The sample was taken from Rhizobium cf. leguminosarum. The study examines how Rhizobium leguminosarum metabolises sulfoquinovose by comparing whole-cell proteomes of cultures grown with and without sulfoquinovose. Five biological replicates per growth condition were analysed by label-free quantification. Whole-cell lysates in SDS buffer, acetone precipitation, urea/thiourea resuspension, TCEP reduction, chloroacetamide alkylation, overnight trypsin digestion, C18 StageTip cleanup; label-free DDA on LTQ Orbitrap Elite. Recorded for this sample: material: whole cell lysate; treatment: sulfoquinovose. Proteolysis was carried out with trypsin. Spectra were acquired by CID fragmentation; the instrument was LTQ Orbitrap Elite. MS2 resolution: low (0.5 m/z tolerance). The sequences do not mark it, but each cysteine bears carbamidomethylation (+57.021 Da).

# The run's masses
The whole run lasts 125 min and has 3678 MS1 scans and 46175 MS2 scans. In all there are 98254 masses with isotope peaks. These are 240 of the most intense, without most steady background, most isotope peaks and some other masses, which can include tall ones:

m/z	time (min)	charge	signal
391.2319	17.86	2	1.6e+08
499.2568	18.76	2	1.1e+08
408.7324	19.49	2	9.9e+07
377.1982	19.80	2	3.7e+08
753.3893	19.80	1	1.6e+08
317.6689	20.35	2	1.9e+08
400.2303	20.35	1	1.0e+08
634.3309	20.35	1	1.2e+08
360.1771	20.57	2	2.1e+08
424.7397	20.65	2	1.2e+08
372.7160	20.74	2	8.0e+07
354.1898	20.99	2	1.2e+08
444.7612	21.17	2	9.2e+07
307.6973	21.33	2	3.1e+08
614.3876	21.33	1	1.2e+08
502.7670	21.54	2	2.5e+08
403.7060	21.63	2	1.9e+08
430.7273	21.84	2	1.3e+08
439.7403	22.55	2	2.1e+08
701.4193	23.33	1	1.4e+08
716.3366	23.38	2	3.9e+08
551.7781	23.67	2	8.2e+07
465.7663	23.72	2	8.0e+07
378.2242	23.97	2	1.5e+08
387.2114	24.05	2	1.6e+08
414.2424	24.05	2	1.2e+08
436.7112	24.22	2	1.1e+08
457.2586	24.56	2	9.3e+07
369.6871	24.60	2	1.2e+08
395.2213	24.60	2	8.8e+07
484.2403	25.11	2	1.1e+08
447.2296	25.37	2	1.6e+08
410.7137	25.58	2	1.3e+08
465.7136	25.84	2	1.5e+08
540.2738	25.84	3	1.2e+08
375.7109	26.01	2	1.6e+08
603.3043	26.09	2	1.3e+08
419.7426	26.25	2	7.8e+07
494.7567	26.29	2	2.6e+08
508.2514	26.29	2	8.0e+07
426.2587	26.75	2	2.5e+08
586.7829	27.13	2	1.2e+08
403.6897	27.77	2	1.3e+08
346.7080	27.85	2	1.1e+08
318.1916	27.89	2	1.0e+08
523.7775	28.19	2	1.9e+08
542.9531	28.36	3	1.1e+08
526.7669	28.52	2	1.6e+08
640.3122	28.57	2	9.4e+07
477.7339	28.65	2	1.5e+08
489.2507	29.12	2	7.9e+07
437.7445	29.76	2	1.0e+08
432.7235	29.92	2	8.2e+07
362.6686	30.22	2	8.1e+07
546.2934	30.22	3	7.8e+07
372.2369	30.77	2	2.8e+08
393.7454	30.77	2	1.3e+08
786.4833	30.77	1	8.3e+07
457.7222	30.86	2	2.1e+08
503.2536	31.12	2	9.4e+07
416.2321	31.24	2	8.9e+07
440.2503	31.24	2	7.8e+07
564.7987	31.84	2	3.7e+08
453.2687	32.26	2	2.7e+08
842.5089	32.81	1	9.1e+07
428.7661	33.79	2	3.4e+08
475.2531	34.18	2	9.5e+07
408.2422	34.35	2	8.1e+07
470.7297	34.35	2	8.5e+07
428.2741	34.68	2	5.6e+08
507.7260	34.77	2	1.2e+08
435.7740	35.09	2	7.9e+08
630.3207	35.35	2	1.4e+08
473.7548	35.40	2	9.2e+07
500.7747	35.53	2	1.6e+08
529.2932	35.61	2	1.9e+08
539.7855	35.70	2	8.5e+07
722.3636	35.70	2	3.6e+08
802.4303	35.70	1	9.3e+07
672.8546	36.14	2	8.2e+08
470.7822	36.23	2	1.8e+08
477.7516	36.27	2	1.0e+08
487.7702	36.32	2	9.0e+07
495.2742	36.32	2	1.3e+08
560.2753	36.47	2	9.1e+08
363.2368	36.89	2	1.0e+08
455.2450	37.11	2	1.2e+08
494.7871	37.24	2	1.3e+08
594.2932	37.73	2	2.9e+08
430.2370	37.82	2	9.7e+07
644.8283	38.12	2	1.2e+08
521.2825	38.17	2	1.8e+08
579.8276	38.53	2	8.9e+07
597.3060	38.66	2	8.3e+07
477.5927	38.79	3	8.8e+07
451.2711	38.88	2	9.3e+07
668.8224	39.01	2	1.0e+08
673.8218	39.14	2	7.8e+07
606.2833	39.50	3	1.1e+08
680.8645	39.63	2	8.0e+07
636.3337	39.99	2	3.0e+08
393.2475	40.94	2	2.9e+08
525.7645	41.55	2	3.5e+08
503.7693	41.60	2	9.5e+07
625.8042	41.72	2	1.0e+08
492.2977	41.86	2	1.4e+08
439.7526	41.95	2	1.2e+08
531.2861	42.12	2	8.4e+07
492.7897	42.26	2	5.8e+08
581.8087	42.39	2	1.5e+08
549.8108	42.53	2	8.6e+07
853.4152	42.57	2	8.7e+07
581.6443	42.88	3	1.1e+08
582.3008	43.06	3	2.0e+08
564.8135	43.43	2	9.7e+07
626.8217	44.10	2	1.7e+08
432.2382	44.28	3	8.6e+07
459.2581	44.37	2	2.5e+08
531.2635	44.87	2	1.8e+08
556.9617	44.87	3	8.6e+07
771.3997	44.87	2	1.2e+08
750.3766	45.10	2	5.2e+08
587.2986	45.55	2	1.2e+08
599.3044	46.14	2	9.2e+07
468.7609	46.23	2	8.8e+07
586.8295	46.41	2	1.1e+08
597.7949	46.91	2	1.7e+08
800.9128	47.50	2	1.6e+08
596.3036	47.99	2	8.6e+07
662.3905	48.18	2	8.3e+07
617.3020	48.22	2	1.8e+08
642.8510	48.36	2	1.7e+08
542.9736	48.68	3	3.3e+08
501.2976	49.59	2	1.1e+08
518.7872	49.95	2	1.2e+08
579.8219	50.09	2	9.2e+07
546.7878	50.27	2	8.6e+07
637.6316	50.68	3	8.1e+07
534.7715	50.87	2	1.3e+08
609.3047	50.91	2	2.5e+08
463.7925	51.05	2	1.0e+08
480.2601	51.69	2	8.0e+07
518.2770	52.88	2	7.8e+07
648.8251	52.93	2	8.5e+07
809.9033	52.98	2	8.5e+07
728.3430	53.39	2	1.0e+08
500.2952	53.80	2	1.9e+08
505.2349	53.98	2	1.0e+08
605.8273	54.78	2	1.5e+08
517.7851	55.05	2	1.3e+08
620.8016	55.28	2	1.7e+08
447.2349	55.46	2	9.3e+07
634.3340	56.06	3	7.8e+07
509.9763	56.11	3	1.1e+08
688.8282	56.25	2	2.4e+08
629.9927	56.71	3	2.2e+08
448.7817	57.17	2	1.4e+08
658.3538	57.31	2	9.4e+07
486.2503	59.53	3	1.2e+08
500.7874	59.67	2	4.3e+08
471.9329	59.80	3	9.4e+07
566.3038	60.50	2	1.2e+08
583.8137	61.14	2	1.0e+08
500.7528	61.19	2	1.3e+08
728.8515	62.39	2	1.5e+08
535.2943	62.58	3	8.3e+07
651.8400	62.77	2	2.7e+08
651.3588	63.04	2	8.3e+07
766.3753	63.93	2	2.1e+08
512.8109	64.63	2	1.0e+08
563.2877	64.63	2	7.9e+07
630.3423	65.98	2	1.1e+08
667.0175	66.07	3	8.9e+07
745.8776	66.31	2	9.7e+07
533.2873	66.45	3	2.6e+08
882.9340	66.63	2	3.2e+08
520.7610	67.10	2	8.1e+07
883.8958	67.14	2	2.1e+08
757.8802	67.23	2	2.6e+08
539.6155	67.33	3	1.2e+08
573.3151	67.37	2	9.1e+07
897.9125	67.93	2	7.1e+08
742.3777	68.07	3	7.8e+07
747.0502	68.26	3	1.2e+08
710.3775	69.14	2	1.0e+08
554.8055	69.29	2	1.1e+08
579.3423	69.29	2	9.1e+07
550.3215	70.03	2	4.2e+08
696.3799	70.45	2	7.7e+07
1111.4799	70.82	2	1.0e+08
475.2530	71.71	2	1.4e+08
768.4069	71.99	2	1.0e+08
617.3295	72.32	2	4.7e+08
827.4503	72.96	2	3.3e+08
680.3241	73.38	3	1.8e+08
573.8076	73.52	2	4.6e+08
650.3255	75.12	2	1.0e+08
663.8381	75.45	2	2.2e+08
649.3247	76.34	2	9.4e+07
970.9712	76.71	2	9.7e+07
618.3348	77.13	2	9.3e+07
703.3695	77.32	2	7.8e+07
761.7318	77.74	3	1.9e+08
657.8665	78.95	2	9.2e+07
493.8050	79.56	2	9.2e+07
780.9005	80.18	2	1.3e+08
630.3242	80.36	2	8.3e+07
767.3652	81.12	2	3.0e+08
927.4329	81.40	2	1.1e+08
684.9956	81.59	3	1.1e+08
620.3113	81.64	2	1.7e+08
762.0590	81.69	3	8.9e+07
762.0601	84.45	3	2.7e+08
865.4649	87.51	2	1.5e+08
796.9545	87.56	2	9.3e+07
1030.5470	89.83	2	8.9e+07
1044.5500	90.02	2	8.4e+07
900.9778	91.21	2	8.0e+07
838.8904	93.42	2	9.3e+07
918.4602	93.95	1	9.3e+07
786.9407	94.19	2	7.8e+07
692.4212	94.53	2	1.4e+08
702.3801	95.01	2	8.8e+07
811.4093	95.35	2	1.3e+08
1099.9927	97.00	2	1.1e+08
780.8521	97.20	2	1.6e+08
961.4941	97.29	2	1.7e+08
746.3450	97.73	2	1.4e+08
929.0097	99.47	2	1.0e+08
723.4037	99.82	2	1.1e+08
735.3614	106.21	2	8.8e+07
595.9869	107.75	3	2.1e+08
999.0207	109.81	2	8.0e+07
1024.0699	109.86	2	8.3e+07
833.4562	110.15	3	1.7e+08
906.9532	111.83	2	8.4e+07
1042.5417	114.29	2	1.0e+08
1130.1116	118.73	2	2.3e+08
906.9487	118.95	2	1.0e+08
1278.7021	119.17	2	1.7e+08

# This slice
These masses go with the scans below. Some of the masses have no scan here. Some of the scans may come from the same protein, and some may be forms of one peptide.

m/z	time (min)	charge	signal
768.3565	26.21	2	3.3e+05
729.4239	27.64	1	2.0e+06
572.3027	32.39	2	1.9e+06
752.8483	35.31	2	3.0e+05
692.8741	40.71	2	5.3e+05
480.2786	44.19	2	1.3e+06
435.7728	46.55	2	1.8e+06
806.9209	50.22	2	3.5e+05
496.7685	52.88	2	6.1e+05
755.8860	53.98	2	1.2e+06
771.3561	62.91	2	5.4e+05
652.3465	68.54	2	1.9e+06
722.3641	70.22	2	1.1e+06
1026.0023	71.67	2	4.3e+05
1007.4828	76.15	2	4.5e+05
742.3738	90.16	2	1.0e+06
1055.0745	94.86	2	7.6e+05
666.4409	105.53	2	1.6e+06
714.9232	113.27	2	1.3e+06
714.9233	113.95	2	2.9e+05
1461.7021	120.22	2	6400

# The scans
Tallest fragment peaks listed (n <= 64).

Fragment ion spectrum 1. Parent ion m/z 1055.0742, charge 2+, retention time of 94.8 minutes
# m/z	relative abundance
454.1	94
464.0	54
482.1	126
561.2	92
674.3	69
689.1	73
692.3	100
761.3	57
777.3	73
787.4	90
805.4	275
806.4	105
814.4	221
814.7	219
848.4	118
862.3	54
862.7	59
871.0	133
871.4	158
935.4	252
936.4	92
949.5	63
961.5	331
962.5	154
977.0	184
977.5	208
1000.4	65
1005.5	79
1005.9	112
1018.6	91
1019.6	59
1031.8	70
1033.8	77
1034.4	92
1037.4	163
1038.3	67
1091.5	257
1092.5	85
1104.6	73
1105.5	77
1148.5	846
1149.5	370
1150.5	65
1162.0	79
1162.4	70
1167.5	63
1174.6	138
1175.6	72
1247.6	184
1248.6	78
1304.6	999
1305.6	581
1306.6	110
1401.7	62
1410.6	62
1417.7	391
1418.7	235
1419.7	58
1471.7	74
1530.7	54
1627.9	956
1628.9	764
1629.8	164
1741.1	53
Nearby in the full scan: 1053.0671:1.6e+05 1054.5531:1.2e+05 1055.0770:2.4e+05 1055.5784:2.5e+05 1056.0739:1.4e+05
Best candidate: VGPDLPIIGVGGVSSAETALEK (99%)
Source protein: Dihydroorotate dehydrogenase (quinone) (pyrD, A0A154IRQ6, Rhizobium leguminosarum)
Explained peaks:
  761.3 y7
  848.4 y8
  935.4 y9
  1034.4 y10
  1091.5 y11
  1148.5 y12
  1247.6 y13
  1304.6 y14
  1417.7 y15
  1627.9 y17
  814.4 y17²⁺
  1741.1 y18
  871.4 y18²⁺
  977.5 y20²⁺
  1005.5 y21²⁺
  482.1 b5
  692.3 b7
  805.4 b8
  961.5 b10
  1018.6 b11
  1174.6 b13
  1419.7 b16
  674.3 b7-H2O
  787.4 b8-H2O
  1000.4 b11-H2O
  1401.7 b16-H2O
  454.1 a5
  777.3 a8
  561.2 y5 or b6-H2O
  806.4 b8 iso1
  936.4 y9 iso1
  962.5 b10 iso1
  1019.6 b11 iso1
  1092.5 y11 iso1
  1149.5 y12 iso1
  1175.6 b13 iso1
  1248.6 y13 iso1
  1305.6 y14 iso1
  1418.7 y15 iso1
  1628.9 y17 iso1

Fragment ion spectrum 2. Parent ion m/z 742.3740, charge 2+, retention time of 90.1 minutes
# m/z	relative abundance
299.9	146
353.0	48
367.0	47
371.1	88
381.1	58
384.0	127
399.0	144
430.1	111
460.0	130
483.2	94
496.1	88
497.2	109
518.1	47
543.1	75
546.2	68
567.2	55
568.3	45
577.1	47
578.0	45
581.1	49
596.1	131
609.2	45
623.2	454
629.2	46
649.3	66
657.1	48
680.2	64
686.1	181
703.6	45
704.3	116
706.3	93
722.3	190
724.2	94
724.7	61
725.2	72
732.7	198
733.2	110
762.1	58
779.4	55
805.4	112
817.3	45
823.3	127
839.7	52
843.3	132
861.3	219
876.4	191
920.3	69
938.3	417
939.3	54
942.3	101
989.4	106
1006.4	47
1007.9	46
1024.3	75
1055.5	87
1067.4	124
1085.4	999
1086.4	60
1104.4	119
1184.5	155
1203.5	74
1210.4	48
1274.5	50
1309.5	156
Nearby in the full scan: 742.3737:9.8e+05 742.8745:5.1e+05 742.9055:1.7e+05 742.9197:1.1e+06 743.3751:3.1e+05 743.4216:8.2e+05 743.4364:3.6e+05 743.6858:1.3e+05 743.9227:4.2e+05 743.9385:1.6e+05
Best candidate: ADLVFDTVYDAVR (99%)
Source protein: D,D-heptose 1,7-bisphosphate phosphatase (BMW22_37475, A0A1L3ZN49, Rhizobium leguminosarum)
Explained peaks:
  460.0 y4
  623.2 y5
  722.3 y6
  823.3 y7
  938.3 y8
  1085.4 y9
  543.1 y9²⁺
  1184.5 y10
  649.3 y11²⁺
  299.9 b3
  399.0 b4
  546.2 b5
  762.1 b7
  861.3 b8
  1024.3 b9
  1210.4 b11
  1309.5 b12
  704.3 y6-H2O
  805.4 y7-H2O
  920.3 y8-H2O
  1067.4 y9-H2O
  381.1 b4-H2O
  843.3 b8-H2O
  1006.4 b9-H2O
  371.1 a4
  518.1 a5
  733.2 prec-H2O²⁺
  939.3 y8 iso1
  1086.4 y9 iso1

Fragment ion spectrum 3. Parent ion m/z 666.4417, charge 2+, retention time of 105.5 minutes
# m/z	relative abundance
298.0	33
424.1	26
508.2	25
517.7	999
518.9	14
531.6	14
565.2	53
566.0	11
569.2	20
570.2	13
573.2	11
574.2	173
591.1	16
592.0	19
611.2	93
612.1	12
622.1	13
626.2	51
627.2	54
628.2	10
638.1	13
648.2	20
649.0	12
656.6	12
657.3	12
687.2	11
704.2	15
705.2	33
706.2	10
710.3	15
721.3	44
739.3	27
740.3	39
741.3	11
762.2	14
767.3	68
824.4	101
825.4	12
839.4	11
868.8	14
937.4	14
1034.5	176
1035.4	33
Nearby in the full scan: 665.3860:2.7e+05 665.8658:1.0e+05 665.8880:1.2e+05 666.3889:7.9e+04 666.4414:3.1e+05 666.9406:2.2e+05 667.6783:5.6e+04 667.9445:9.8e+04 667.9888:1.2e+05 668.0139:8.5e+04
Best candidate: ALLPLGGVPIILR (99%)
Source protein: D,D-heptose 1,7-bisphosphate phosphatase (BMW22_37475, A0A1L3ZN49, Rhizobium leguminosarum)
Explained peaks:
  611.2 y5
  767.3 y7
  824.4 y8
  1034.5 y10
  517.7 y10²⁺
  574.2 y11²⁺
  298.0 b3
  508.2 b5
  565.2 b6
  721.3 b8
  566.0 b6 iso1
  612.1 y5 iso1
  825.4 y8 iso1
  1035.4 y10 iso1

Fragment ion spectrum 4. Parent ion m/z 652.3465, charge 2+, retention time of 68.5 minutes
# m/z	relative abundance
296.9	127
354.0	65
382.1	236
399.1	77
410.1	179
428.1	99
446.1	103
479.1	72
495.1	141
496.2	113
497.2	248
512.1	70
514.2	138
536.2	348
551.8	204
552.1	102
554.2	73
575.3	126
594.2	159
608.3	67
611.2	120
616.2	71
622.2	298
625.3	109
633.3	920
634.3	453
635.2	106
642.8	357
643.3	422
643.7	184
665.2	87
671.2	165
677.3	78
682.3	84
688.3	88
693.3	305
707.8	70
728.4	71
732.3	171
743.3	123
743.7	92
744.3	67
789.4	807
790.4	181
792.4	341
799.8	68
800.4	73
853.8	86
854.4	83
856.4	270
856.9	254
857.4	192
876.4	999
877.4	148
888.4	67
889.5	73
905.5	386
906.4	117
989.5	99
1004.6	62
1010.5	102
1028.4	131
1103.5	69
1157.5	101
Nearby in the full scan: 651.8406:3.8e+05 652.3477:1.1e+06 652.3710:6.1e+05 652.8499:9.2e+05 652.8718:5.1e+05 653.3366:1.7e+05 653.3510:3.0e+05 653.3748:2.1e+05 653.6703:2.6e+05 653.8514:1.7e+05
Best candidate: EAGGLSGVPLFEK (99%)
Source protein: Dihydroorotate dehydrogenase (quinone) (pyrD, A0A154IRQ6, Rhizobium leguminosarum)
Explained peaks:
  536.2 y4
  633.3 y5
  732.3 y6
  789.4 y7
  876.4 y8
  989.5 y9
  495.1 y9²⁺
  1103.5 y11
  428.1 b5
  671.2 b8
  1028.4 b11
  1157.5 b12
  616.2 y5-NH3
  296.9 b4-H2O
  410.1 b5-H2O
  497.2 b6-H2O
  554.2 b7-H2O
  1010.5 b11-H2O
  643.3 prec-H2O²⁺
  634.3 y5 iso1
  790.4 y7 iso1
  877.4 y8 iso1

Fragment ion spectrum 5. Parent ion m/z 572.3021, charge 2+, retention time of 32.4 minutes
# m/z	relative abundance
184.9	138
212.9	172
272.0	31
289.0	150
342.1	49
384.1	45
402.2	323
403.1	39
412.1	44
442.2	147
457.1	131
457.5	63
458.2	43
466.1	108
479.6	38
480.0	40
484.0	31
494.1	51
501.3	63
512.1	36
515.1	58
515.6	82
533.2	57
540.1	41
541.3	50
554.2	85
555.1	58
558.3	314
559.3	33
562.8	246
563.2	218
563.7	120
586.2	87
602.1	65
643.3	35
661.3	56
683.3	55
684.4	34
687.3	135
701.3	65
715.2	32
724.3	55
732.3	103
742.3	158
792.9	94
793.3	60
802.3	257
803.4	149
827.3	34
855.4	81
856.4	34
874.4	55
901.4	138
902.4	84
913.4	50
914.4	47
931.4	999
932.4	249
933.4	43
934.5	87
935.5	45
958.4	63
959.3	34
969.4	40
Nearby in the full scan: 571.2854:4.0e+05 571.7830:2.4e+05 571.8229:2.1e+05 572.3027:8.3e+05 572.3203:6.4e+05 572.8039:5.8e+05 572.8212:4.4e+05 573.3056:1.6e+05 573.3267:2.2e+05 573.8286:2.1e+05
Best candidate: LVEDEGVINR (99%)
Source protein: Dihydroorotate dehydrogenase (quinone) (pyrD, A0A154IRQ6, Rhizobium leguminosarum)
Explained peaks:
  289.0 y2
  402.2 y3
  501.3 y4
  558.3 y5
  687.3 y6
  802.3 y7
  931.4 y8
  466.1 y8²⁺
  515.6 y9²⁺
  342.1 b3
  457.1 b4
  586.2 b5
  643.3 b6
  742.3 b7
  855.4 b8
  969.4 b9
  272.0 y2-NH3
  384.1 y3-H2O
  541.3 y5-NH3
  913.4 y8-H2O
  724.3 b7-H2O
  563.2 prec-H2O²⁺
  403.1 y3 iso1
  559.3 y5 iso1
  803.4 y7 iso1
  856.4 b8 iso1
  932.4 y8 iso1

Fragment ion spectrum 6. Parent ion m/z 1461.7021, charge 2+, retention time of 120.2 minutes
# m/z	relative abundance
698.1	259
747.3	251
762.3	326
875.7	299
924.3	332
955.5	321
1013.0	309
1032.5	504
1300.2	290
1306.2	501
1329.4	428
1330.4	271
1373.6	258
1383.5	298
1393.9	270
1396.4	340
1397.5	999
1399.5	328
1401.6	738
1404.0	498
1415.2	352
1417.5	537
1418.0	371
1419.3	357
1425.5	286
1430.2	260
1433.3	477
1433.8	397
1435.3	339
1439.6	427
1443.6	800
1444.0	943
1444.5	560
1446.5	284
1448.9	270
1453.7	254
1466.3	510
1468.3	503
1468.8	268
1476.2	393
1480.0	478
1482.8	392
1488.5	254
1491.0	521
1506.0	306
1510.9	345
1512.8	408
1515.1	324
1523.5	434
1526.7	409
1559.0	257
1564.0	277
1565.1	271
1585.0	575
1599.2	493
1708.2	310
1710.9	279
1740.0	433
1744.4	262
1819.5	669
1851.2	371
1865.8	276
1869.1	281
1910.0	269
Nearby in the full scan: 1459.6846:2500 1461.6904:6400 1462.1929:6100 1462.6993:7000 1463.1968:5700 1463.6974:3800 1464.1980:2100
Best candidate: unassigned

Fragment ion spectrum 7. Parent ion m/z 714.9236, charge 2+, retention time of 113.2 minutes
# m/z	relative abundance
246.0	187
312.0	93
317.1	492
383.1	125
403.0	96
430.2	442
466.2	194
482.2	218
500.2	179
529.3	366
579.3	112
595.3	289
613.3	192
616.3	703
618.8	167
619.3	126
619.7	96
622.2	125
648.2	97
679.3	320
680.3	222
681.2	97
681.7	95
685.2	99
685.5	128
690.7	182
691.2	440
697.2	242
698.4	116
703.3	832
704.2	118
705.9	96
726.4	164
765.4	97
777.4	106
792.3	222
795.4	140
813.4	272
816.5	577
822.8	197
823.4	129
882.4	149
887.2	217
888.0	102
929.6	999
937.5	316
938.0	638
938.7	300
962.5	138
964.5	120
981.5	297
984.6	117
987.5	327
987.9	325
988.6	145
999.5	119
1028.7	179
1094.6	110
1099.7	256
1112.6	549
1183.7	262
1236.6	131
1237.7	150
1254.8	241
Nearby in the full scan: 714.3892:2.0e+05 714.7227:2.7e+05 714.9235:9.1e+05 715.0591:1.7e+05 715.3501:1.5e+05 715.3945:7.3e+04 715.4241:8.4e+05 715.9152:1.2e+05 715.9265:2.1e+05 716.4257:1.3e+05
Best candidate: ESLAVLLSSVLAAR (99%)
Source protein: Dihydroorotate dehydrogenase (quinone) (pyrD, A0A154IRQ6, Rhizobium leguminosarum)
Explained peaks:
  246.0 y2
  317.1 y3
  430.2 y4
  529.3 y5
  616.3 y6
  703.3 y7
  816.5 y8
  929.6 y9
  1028.7 y10
  1099.7 y11
  500.2 b5
  613.3 b6
  726.4 b7
  813.4 b8
  999.5 b10
  1112.6 b11
  1183.7 b12
  1254.8 b13
  312.0 b3-H2O
  383.1 b4-H2O
  482.2 b5-H2O
  595.3 b6-H2O
  795.4 b8-H2O
  882.4 b9-H2O
  981.5 b10-H2O
  1094.6 b11-H2O
  705.9 prec-H2O²⁺
  704.2 y7 iso1

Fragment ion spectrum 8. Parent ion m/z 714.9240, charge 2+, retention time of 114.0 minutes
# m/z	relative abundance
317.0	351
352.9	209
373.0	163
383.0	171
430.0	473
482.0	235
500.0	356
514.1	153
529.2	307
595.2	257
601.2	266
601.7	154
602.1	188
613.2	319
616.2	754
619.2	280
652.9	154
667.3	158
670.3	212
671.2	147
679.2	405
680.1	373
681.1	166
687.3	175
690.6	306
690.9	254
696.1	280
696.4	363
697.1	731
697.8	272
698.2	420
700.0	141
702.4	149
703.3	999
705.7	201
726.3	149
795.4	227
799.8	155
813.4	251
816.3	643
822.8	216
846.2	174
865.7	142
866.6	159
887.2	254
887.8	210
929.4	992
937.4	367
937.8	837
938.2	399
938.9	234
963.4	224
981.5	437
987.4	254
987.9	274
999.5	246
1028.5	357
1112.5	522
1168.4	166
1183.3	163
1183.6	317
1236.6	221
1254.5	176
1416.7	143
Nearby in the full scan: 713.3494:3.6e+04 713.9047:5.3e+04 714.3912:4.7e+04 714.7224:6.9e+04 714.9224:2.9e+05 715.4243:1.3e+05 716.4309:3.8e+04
The same precursor as scan 7. Recurring here: scan 7's y3, y4, y5, y6, y7, y8, y9 and y10.
Best candidate: ESLAVLLSSVLAAR (99%)
Source protein: Dihydroorotate dehydrogenase (quinone) (pyrD, A0A154IRQ6, Rhizobium leguminosarum)
Explained peaks:
  317.0 y3
  430.0 y4
  529.2 y5
  616.2 y6
  703.3 y7
  816.3 y8
  929.4 y9
  1028.5 y10
  500.0 b5
  613.2 b6
  726.3 b7
  813.4 b8
  999.5 b10
  1112.5 b11
  1183.6 b12
  1254.5 b13
  383.0 b4-H2O
  482.0 b5-H2O
  595.2 b6-H2O
  795.4 b8-H2O
  1236.6 b13-H2O
  373.0 a4
  705.7 prec-H2O²⁺

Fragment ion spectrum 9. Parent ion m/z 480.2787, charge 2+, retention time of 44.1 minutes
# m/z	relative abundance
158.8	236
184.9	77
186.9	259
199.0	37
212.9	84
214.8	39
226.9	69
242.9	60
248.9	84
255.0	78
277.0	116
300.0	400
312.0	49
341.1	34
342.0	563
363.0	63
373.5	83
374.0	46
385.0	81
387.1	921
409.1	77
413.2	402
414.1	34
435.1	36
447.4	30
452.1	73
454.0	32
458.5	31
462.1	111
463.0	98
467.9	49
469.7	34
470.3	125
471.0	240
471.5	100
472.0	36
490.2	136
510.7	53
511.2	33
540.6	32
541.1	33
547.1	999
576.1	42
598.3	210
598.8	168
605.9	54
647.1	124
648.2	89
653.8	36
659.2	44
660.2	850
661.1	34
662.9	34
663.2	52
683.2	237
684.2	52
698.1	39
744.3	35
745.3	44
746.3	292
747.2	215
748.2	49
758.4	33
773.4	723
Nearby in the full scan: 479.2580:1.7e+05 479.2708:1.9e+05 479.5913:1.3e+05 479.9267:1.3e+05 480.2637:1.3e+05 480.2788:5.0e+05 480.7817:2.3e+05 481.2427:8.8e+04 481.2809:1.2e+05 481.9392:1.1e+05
Best candidate: SVIIGDSLR (60%); alternatively something else (40%)
Source protein: D,D-heptose 1,7-bisphosphate phosphatase (BMW22_37475, A0A1L3ZN49, Rhizobium leguminosarum), if the peptide is right
Explained peaks:
  490.2 y4
  547.1 y5
  660.2 y6
  773.4 y7
  387.1 y7²⁺
  186.9 b2
  300.0 b3
  413.2 b4
  470.3 b5
  452.1 b5-H2O
  158.8 a2
  471.0 prec-H2O²⁺
  414.1 b4 iso1
  661.1 y6 iso1

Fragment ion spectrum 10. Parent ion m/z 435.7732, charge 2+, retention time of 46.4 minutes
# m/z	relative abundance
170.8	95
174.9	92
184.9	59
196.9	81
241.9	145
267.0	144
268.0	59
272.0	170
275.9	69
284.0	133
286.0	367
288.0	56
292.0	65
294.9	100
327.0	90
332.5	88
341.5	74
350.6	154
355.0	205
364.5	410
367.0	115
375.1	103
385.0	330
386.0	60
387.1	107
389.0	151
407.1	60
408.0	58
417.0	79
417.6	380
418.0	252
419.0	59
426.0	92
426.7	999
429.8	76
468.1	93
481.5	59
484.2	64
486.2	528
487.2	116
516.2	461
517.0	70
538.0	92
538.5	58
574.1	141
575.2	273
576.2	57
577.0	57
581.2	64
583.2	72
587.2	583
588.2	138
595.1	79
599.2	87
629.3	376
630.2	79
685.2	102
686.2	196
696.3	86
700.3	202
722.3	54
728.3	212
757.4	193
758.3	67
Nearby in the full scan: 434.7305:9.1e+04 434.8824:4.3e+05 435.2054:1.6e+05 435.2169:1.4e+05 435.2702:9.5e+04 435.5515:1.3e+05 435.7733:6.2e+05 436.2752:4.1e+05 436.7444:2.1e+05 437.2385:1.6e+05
Best candidate: IGLTTLPR (45%); alternatively IGITTLPR (45%)
Source protein: Sugar ABC transporter substrate-binding protein (HLI17_02620, A0A7Y2W3K5, Rhizobium laguerreae)
Explained peaks for the first candidate:
  174.9 y1
  272.0 y2
  486.2 y4
  587.2 y5
  700.3 y6
  350.6 y6²⁺
  757.4 y7
  170.8 b2
  284.0 b3
  599.2 b6
  696.3 b7
  581.2 b6-H2O
  367.0 b4-H2O or y3-H2O
  385.0 y3 or b4
  468.1 b5-H2O or y4-H2O
  426.7 prec-H2O²⁺
  487.2 y4 iso1
  588.2 y5 iso1
  758.3 y7 iso1

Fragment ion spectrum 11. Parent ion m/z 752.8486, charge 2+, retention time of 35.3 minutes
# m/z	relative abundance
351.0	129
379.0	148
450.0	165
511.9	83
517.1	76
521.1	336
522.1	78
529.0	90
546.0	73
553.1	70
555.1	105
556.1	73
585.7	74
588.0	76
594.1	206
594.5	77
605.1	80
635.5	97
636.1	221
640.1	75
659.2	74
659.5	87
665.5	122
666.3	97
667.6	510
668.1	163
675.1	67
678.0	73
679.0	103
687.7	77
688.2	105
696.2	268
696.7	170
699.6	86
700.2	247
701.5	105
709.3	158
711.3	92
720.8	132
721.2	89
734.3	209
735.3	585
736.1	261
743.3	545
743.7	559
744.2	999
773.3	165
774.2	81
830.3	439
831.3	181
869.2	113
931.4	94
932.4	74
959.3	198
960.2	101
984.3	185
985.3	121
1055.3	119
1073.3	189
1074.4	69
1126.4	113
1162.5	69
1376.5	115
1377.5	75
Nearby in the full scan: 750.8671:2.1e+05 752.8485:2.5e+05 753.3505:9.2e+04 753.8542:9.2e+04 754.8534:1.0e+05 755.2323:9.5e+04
Best candidate: LGFNNEGHDAAFGR (99%)
Source protein: Dihydroorotate dehydrogenase (quinone) (pyrD, A0A154IRQ6, Rhizobium leguminosarum)
Explained peaks:
  379.0 y3
  450.0 y4
  521.1 y5
  636.1 y6
  773.3 y7
  830.3 y8
  959.3 y9
  1073.3 y10
  594.1 y11²⁺
  667.6 y12²⁺
  696.2 y13²⁺
  546.0 b5
  675.1 b6
  869.2 b8
  984.3 b9
  1055.3 b10
  1126.4 b11
  743.7 prec-H2O²⁺
  522.1 y5 iso1
  774.2 y7 iso1
  831.3 y8 iso1
  960.2 y9 iso1
  985.3 b9 iso1
  1074.4 y10 iso1

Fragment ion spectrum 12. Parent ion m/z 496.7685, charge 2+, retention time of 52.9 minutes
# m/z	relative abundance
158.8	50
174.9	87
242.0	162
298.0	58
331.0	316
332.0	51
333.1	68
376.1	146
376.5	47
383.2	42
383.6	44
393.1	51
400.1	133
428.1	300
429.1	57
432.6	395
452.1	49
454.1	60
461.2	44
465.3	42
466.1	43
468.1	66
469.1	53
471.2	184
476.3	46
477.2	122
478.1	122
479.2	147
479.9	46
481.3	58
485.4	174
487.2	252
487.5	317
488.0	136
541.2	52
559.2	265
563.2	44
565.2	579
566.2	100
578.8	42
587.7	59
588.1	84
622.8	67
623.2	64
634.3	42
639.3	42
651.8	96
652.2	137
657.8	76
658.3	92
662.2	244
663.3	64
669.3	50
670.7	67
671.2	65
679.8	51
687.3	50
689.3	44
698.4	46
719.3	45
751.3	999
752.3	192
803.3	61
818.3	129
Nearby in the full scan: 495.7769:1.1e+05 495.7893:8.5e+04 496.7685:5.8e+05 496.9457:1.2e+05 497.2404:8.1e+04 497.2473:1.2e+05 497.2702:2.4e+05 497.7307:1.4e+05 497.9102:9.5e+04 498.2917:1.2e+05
Best candidate: AGIWAYGVR (99%)
Source protein: D,D-heptose 1,7-bisphosphate phosphatase (BMW22_37475, A0A1L3ZN49, Rhizobium leguminosarum)
Explained peaks:
  174.9 y1
  331.0 y3
  565.2 y5
  751.3 y6
  376.1 y6²⁺
  432.6 y7²⁺
  461.2 y8²⁺
  242.0 b3
  428.1 b4
  662.2 b6
  719.3 b7
  818.3 b8
  477.2 y4-NH3
  400.1 a4
  471.2 a5
  487.5 prec-H2O²⁺
  429.1 b4 iso1
  566.2 y5 iso1
  663.3 b6 iso1
  752.3 y6 iso1

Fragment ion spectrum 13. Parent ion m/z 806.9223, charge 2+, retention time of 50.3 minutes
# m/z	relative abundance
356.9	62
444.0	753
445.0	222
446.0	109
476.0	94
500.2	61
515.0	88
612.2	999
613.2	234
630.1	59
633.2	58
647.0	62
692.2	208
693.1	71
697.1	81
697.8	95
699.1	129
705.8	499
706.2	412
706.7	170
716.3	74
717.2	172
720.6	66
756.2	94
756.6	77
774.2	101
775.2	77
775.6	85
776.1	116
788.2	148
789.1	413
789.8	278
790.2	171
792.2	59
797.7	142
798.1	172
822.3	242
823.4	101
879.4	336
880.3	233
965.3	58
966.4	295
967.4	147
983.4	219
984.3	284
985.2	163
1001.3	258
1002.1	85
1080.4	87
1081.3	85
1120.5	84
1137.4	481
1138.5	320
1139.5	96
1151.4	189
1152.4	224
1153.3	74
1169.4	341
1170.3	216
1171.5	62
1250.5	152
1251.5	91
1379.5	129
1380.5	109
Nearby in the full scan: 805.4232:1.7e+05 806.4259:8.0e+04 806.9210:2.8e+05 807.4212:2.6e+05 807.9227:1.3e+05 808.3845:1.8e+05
Best candidate: unidentified

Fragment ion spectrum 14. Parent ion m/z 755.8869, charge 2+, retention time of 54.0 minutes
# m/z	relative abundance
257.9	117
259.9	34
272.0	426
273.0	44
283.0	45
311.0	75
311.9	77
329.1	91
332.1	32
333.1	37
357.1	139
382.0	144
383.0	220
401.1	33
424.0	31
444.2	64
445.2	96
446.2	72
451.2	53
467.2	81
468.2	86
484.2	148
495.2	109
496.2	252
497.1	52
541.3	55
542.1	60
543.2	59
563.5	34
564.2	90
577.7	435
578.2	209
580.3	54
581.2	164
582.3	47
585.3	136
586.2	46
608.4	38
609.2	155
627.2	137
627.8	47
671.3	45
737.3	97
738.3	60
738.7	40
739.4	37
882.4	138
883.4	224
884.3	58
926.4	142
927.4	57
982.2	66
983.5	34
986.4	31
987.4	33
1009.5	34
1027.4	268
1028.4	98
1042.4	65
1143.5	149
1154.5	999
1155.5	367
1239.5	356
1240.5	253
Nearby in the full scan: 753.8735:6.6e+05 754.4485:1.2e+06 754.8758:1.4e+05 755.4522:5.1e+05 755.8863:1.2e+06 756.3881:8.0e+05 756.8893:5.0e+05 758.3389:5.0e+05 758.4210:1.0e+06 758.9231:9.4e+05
Best candidate: SGLVPACQITPDPR (45%); alternatively SGLVPACQLTPDPR (45%)
Source protein: Dihydroorotate dehydrogenase (quinone) (pyrD, A0A154IRQ6, Rhizobium leguminosarum)
Explained peaks for the first candidate:
  272.0 y2
  484.2 y4
  585.3 y5
  986.4 y8
  1154.5 y10
  577.7 y10²⁺
  627.2 y11²⁺
  357.1 b4
  926.4 b9
  1027.4 b10
  1239.5 b12
  467.2 y4-NH3
  1009.5 b10-H2O
  329.1 a4
  586.2 y5 iso1
  927.4 b9 iso1
  1028.4 b10 iso1
  1155.5 y10 iso1
  1240.5 b12 iso1

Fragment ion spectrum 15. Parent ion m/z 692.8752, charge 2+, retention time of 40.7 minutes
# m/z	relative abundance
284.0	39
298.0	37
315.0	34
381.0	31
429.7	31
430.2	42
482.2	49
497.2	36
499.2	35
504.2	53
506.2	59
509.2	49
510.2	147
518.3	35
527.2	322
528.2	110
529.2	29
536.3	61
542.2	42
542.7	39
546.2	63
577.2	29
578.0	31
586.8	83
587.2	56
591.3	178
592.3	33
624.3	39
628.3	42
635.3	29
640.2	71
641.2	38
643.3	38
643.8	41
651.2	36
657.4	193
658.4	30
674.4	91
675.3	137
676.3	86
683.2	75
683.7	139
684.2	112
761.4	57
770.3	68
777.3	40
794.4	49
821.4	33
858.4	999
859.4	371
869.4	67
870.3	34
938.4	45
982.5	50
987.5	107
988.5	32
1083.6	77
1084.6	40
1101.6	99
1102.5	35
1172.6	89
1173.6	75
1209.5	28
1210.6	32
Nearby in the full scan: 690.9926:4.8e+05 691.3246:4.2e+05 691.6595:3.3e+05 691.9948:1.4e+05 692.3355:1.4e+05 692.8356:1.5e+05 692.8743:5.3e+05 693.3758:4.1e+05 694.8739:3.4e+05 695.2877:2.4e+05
Best candidate: VLANEPGISETVR (99%)
Source protein: LacI family transcriptional regulator (A4U53_31700, A0A179BDD5, Rhizobium leguminosarum)
Explained peaks:
  504.2 y4
  591.3 y5
  761.4 y7
  858.4 y8
  987.5 y9
  1101.6 y10
  1172.6 y11
  586.8 y11²⁺
  643.3 y12²⁺
  527.2 b5
  624.3 b6
  794.4 b8
  1210.6 b12
  509.2 b5-H2O
  510.2 b5-NH3
  777.3 b8-NH3
  499.2 a5
  982.5 a10
  683.7 prec-H2O²⁺
  528.2 b5 iso1
  592.3 y5 iso1
  859.4 y8 iso1
  988.5 y9 iso1
  1102.5 y10 iso1
  1173.6 y11 iso1

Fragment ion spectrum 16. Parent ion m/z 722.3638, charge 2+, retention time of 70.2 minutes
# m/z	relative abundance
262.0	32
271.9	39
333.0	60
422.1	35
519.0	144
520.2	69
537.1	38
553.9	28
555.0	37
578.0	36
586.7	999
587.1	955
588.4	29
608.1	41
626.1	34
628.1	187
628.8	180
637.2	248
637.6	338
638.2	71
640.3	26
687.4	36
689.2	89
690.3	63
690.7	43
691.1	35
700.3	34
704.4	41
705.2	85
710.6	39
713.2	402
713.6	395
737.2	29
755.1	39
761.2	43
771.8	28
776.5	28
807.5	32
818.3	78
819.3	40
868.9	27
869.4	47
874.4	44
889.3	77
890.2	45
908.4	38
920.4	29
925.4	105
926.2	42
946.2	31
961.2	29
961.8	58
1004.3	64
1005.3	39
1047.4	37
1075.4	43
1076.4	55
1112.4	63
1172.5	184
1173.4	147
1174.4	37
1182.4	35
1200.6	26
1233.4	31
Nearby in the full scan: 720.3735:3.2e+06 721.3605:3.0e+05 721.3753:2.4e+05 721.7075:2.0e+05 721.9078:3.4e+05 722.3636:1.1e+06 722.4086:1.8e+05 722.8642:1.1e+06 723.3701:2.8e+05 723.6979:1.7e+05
Best candidate: GLTPADAEGLWASR (99%)
Source protein: D,D-heptose 1,7-bisphosphate phosphatase (BMW22_37475, A0A1L3ZN49, Rhizobium leguminosarum)
Explained peaks:
  262.0 y2
  333.0 y3
  519.0 y4
  689.2 y6
  818.3 y7
  889.3 y8
  1004.3 y9
  1075.4 y10
  1172.5 y11
  586.7 y11²⁺
  637.6 y12²⁺
  555.0 b6
  626.1 b7
  925.4 b10
  1182.4 b12
  628.1 y12-H2O²⁺
  422.1 b5-H2O
  537.1 b6-H2O
  608.1 b7-H2O
  737.2 b8-H2O
  713.2 prec-H2O²⁺
  819.3 y7 iso1
  890.2 y8 iso1
  1005.3 y9 iso1
  1173.4 y11 iso1

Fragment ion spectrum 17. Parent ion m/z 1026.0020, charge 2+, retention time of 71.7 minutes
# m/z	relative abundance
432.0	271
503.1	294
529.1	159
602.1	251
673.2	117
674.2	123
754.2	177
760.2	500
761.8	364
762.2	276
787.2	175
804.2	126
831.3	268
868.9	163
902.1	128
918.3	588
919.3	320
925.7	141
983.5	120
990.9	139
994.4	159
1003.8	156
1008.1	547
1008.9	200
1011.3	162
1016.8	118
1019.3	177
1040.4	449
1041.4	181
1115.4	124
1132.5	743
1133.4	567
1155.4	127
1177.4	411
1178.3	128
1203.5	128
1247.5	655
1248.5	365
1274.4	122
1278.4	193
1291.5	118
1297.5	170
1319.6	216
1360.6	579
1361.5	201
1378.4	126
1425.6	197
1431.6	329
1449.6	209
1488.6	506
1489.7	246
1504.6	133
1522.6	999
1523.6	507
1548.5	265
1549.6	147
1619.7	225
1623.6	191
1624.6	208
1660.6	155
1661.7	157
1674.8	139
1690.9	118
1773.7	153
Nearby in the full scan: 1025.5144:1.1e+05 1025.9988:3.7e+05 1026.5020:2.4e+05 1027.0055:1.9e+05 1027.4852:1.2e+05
Best candidate: YVNDAGALDLTSASAVAAADR (99%)
Source protein: Sugar ABC transporter substrate-binding protein (HLI17_02620, A0A7Y2W3K5, Rhizobium laguerreae)
Explained peaks:
  432.0 y4
  503.1 y5
  673.2 y7
  760.2 y8
  831.3 y9
  918.3 y10
  1019.3 y11
  1132.5 y12
  1247.5 y13
  1360.6 y14
  1431.6 y15
  1488.6 y16
  1674.8 y18
  804.2 b8
  1291.5 b13
  1378.4 b14
  1449.6 b15
  1548.5 b16
  1619.7 b17
  674.2 b7-NH3
  787.2 b8-NH3
  902.1 b9-NH3
  1203.5 b12-NH3
  1274.4 b13-NH3
  602.1 b6-H2O or y6
  1115.4 b11-H2O or y12-NH3
  1016.8 prec-H2O²⁺
  1248.5 y13 iso1
  1361.5 y14 iso1
  1489.7 y16 iso1
  1549.6 b16 iso1

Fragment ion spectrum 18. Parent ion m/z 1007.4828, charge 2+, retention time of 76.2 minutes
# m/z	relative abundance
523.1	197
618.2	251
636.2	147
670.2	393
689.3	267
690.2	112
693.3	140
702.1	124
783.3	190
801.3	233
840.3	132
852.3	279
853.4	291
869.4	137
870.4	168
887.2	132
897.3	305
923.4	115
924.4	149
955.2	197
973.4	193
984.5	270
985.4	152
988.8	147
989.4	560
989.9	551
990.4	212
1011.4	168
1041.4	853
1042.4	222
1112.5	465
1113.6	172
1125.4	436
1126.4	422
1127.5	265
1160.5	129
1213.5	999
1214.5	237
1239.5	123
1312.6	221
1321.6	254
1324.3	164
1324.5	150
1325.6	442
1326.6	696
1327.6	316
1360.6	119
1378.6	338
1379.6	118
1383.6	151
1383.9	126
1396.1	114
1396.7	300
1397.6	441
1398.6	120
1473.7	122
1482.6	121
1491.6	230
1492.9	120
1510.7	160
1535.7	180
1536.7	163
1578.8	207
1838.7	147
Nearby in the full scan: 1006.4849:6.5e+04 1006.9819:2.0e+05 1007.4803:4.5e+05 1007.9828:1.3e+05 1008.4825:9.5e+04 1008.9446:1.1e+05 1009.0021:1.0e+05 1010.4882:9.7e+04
Best candidate: DEGELSAVTAGSGFGISTTSK (99%)
Source protein: Sugar ABC transporter substrate-binding protein (HLI17_02620, A0A7Y2W3K5, Rhizobium laguerreae)
Explained peaks:
  523.1 y5
  636.2 y6
  693.3 y7
  840.3 y8
  897.3 y9
  984.5 y10
  1041.4 y11
  1112.5 y12
  1213.5 y13
  1312.6 y14
  1383.6 y15
  702.1 b7
  801.3 b8
  973.4 b10
  1321.6 b14
  1378.6 b15
  1491.6 b16
  1578.8 b17
  618.2 y6-H2O
  783.3 b8-H2O
  955.2 b10-H2O
  1360.6 b15-H2O
  1473.7 b16-H2O
  985.4 y10 iso1
  1042.4 y11 iso1
  1113.6 y12 iso1
  1214.5 y13 iso1
  1379.6 b15 iso1

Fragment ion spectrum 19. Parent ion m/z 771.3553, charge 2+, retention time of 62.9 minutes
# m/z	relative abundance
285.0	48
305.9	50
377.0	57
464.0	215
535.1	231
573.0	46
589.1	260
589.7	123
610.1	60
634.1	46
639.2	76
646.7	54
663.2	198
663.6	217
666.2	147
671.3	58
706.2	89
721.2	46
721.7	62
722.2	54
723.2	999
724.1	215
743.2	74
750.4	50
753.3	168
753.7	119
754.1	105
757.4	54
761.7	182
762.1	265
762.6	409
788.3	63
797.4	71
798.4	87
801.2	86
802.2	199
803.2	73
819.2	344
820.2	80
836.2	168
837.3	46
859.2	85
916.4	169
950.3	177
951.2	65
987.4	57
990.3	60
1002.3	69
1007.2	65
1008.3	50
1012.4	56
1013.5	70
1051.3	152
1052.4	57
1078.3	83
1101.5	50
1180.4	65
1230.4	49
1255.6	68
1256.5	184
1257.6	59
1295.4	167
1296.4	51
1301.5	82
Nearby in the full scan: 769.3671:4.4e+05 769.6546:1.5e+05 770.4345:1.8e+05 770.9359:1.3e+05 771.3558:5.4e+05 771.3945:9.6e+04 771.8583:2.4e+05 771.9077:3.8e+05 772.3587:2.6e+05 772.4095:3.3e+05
Best candidate: VFDETNIGMASAMR (99%)
Source protein: UPF0178 protein A4A59_30360 (A4A59_30360, A0A154IB55, Rhizobium leguminosarum)
Explained peaks:
  305.9 y2
  377.0 y3
  464.0 y4
  535.1 y5
  666.2 y6
  723.2 y7
  836.2 y8
  950.3 y9
  1051.3 y10
  1180.4 y11
  1295.4 y12
  721.7 y13²⁺
  706.2 b6
  819.2 b7
  1007.2 b9
  1078.3 b10
  801.2 b7-H2O
  802.2 b7-NH3
  859.2 b8-NH3
  990.3 b9-NH3
  762.6 prec-H2O²⁺
  724.1 y7 iso1
  803.2 b7-NH3 iso1
  820.2 b7 iso1
  837.3 y8 iso1
  951.2 y9 iso1
  1008.3 b9 iso1
  1052.4 y10 iso1
  1296.4 y12 iso1

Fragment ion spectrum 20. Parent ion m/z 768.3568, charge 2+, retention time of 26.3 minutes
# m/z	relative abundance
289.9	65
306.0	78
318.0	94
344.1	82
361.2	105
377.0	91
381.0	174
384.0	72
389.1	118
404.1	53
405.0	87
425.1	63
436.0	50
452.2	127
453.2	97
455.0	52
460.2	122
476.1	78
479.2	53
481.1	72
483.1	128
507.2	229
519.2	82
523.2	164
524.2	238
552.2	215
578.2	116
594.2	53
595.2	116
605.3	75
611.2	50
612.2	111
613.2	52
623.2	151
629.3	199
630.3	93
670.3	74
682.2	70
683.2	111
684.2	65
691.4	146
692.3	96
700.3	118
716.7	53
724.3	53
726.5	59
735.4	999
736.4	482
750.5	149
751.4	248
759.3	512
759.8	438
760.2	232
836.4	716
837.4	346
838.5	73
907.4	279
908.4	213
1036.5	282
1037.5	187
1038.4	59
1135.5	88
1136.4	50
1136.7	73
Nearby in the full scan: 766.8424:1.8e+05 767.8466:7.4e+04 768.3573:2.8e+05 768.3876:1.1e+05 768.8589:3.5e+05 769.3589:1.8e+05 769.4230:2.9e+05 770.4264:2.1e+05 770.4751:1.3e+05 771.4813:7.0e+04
Best candidate: QSGQVEAPGYDAASR (99%)
Source protein: D,D-heptose 1,7-bisphosphate phosphatase (BMW22_37475, A0A1L3ZN49, Rhizobium leguminosarum)
Explained peaks:
  404.1 y4
  519.2 y5
  836.4 y8
  907.4 y9
  1036.5 y10
  1135.5 y11
  629.3 b6
  700.3 b7
  384.0 b4-NH3
  483.1 b5-NH3
  611.2 b6-H2O
  612.2 b6-NH3
  683.2 b7-NH3
  759.3 prec-H2O²⁺
  613.2 b6-NH3 iso1
  630.3 b6 iso1
  684.2 b7-NH3 iso1
  837.4 y8 iso1
  1037.5 y10 iso1
  1136.4 y11 iso1

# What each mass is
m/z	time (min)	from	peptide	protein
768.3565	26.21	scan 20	QSGQVEAPGYDAASR	D,D-heptose 1,7-bisphosphate phosphatase (A0A1L3ZN49)
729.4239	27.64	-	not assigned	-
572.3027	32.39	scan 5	LVEDEGVINR	pyrD
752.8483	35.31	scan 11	LGFNNEGHDAAFGR	pyrD
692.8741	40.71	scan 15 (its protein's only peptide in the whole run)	VLANEPGISETVR	LacI family transcriptional regulator (A0A179BDD5) (rests on one peptide)
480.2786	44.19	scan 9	SVIIGDSLR (uncertain)	D,D-heptose 1,7-bisphosphate phosphatase (A0A1L3ZN49), if the peptide is right
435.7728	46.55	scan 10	IGLTTLPR (I or L uncertain)	Sugar ABC transporter substrate-binding protein (A0A7Y2W3K5)
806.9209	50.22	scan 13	not assigned	-
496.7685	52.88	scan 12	AGIWAYGVR	D,D-heptose 1,7-bisphosphate phosphatase (A0A1L3ZN49)
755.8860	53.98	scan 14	SGLVPACQITPDPR (I or L uncertain)	pyrD
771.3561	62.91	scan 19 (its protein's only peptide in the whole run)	VFDETNIGMASAMR	UPF0178 protein A4A59_30360 (A0A154IB55) (rests on one peptide)
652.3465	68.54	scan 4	EAGGLSGVPLFEK	pyrD
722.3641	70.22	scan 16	GLTPADAEGLWASR	D,D-heptose 1,7-bisphosphate phosphatase (A0A1L3ZN49)
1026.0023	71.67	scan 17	YVNDAGALDLTSASAVAAADR	Sugar ABC transporter substrate-binding protein (A0A7Y2W3K5)
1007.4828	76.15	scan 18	DEGELSAVTAGSGFGISTTSK	Sugar ABC transporter substrate-binding protein (A0A7Y2W3K5)
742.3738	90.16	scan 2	ADLVFDTVYDAVR	D,D-heptose 1,7-bisphosphate phosphatase (A0A1L3ZN49)
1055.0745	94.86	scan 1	VGPDLPIIGVGGVSSAETALEK	pyrD
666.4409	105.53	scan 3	ALLPLGGVPIILR	D,D-heptose 1,7-bisphosphate phosphatase (A0A1L3ZN49)
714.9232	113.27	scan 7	ESLAVLLSSVLAAR	pyrD
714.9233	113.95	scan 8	ESLAVLLSSVLAAR	pyrD
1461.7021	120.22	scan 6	not assigned	-

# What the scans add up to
- Scans 1, 4, 5, 7, 8, 11 and 14: 6 peptides of Dihydroorotate dehydrogenase (quinone) (pyrD, A0A154IRQ6, Rhizobium leguminosarum). These scans cover residues 31-44, 103-126, 186-199, 260-272 and 284-305 of its 362 residues.
- Scans 2, 3, 12, 16 and 20: 5 peptides of D,D-heptose 1,7-bisphosphate phosphatase (BMW22_37475, A0A1L3ZN49, Rhizobium leguminosarum). These scans cover residues 32-44, 401-409, 430-442, 538-552 and 610-623 of its 649 residues. Scan 9 may belong here too.
- Scans 10, 17 and 18: 3 peptides of Sugar ABC transporter substrate-binding protein (HLI17_02620, A0A7Y2W3K5, Rhizobium laguerreae). These scans cover residues 201-221 and 276-304 of its 407 residues.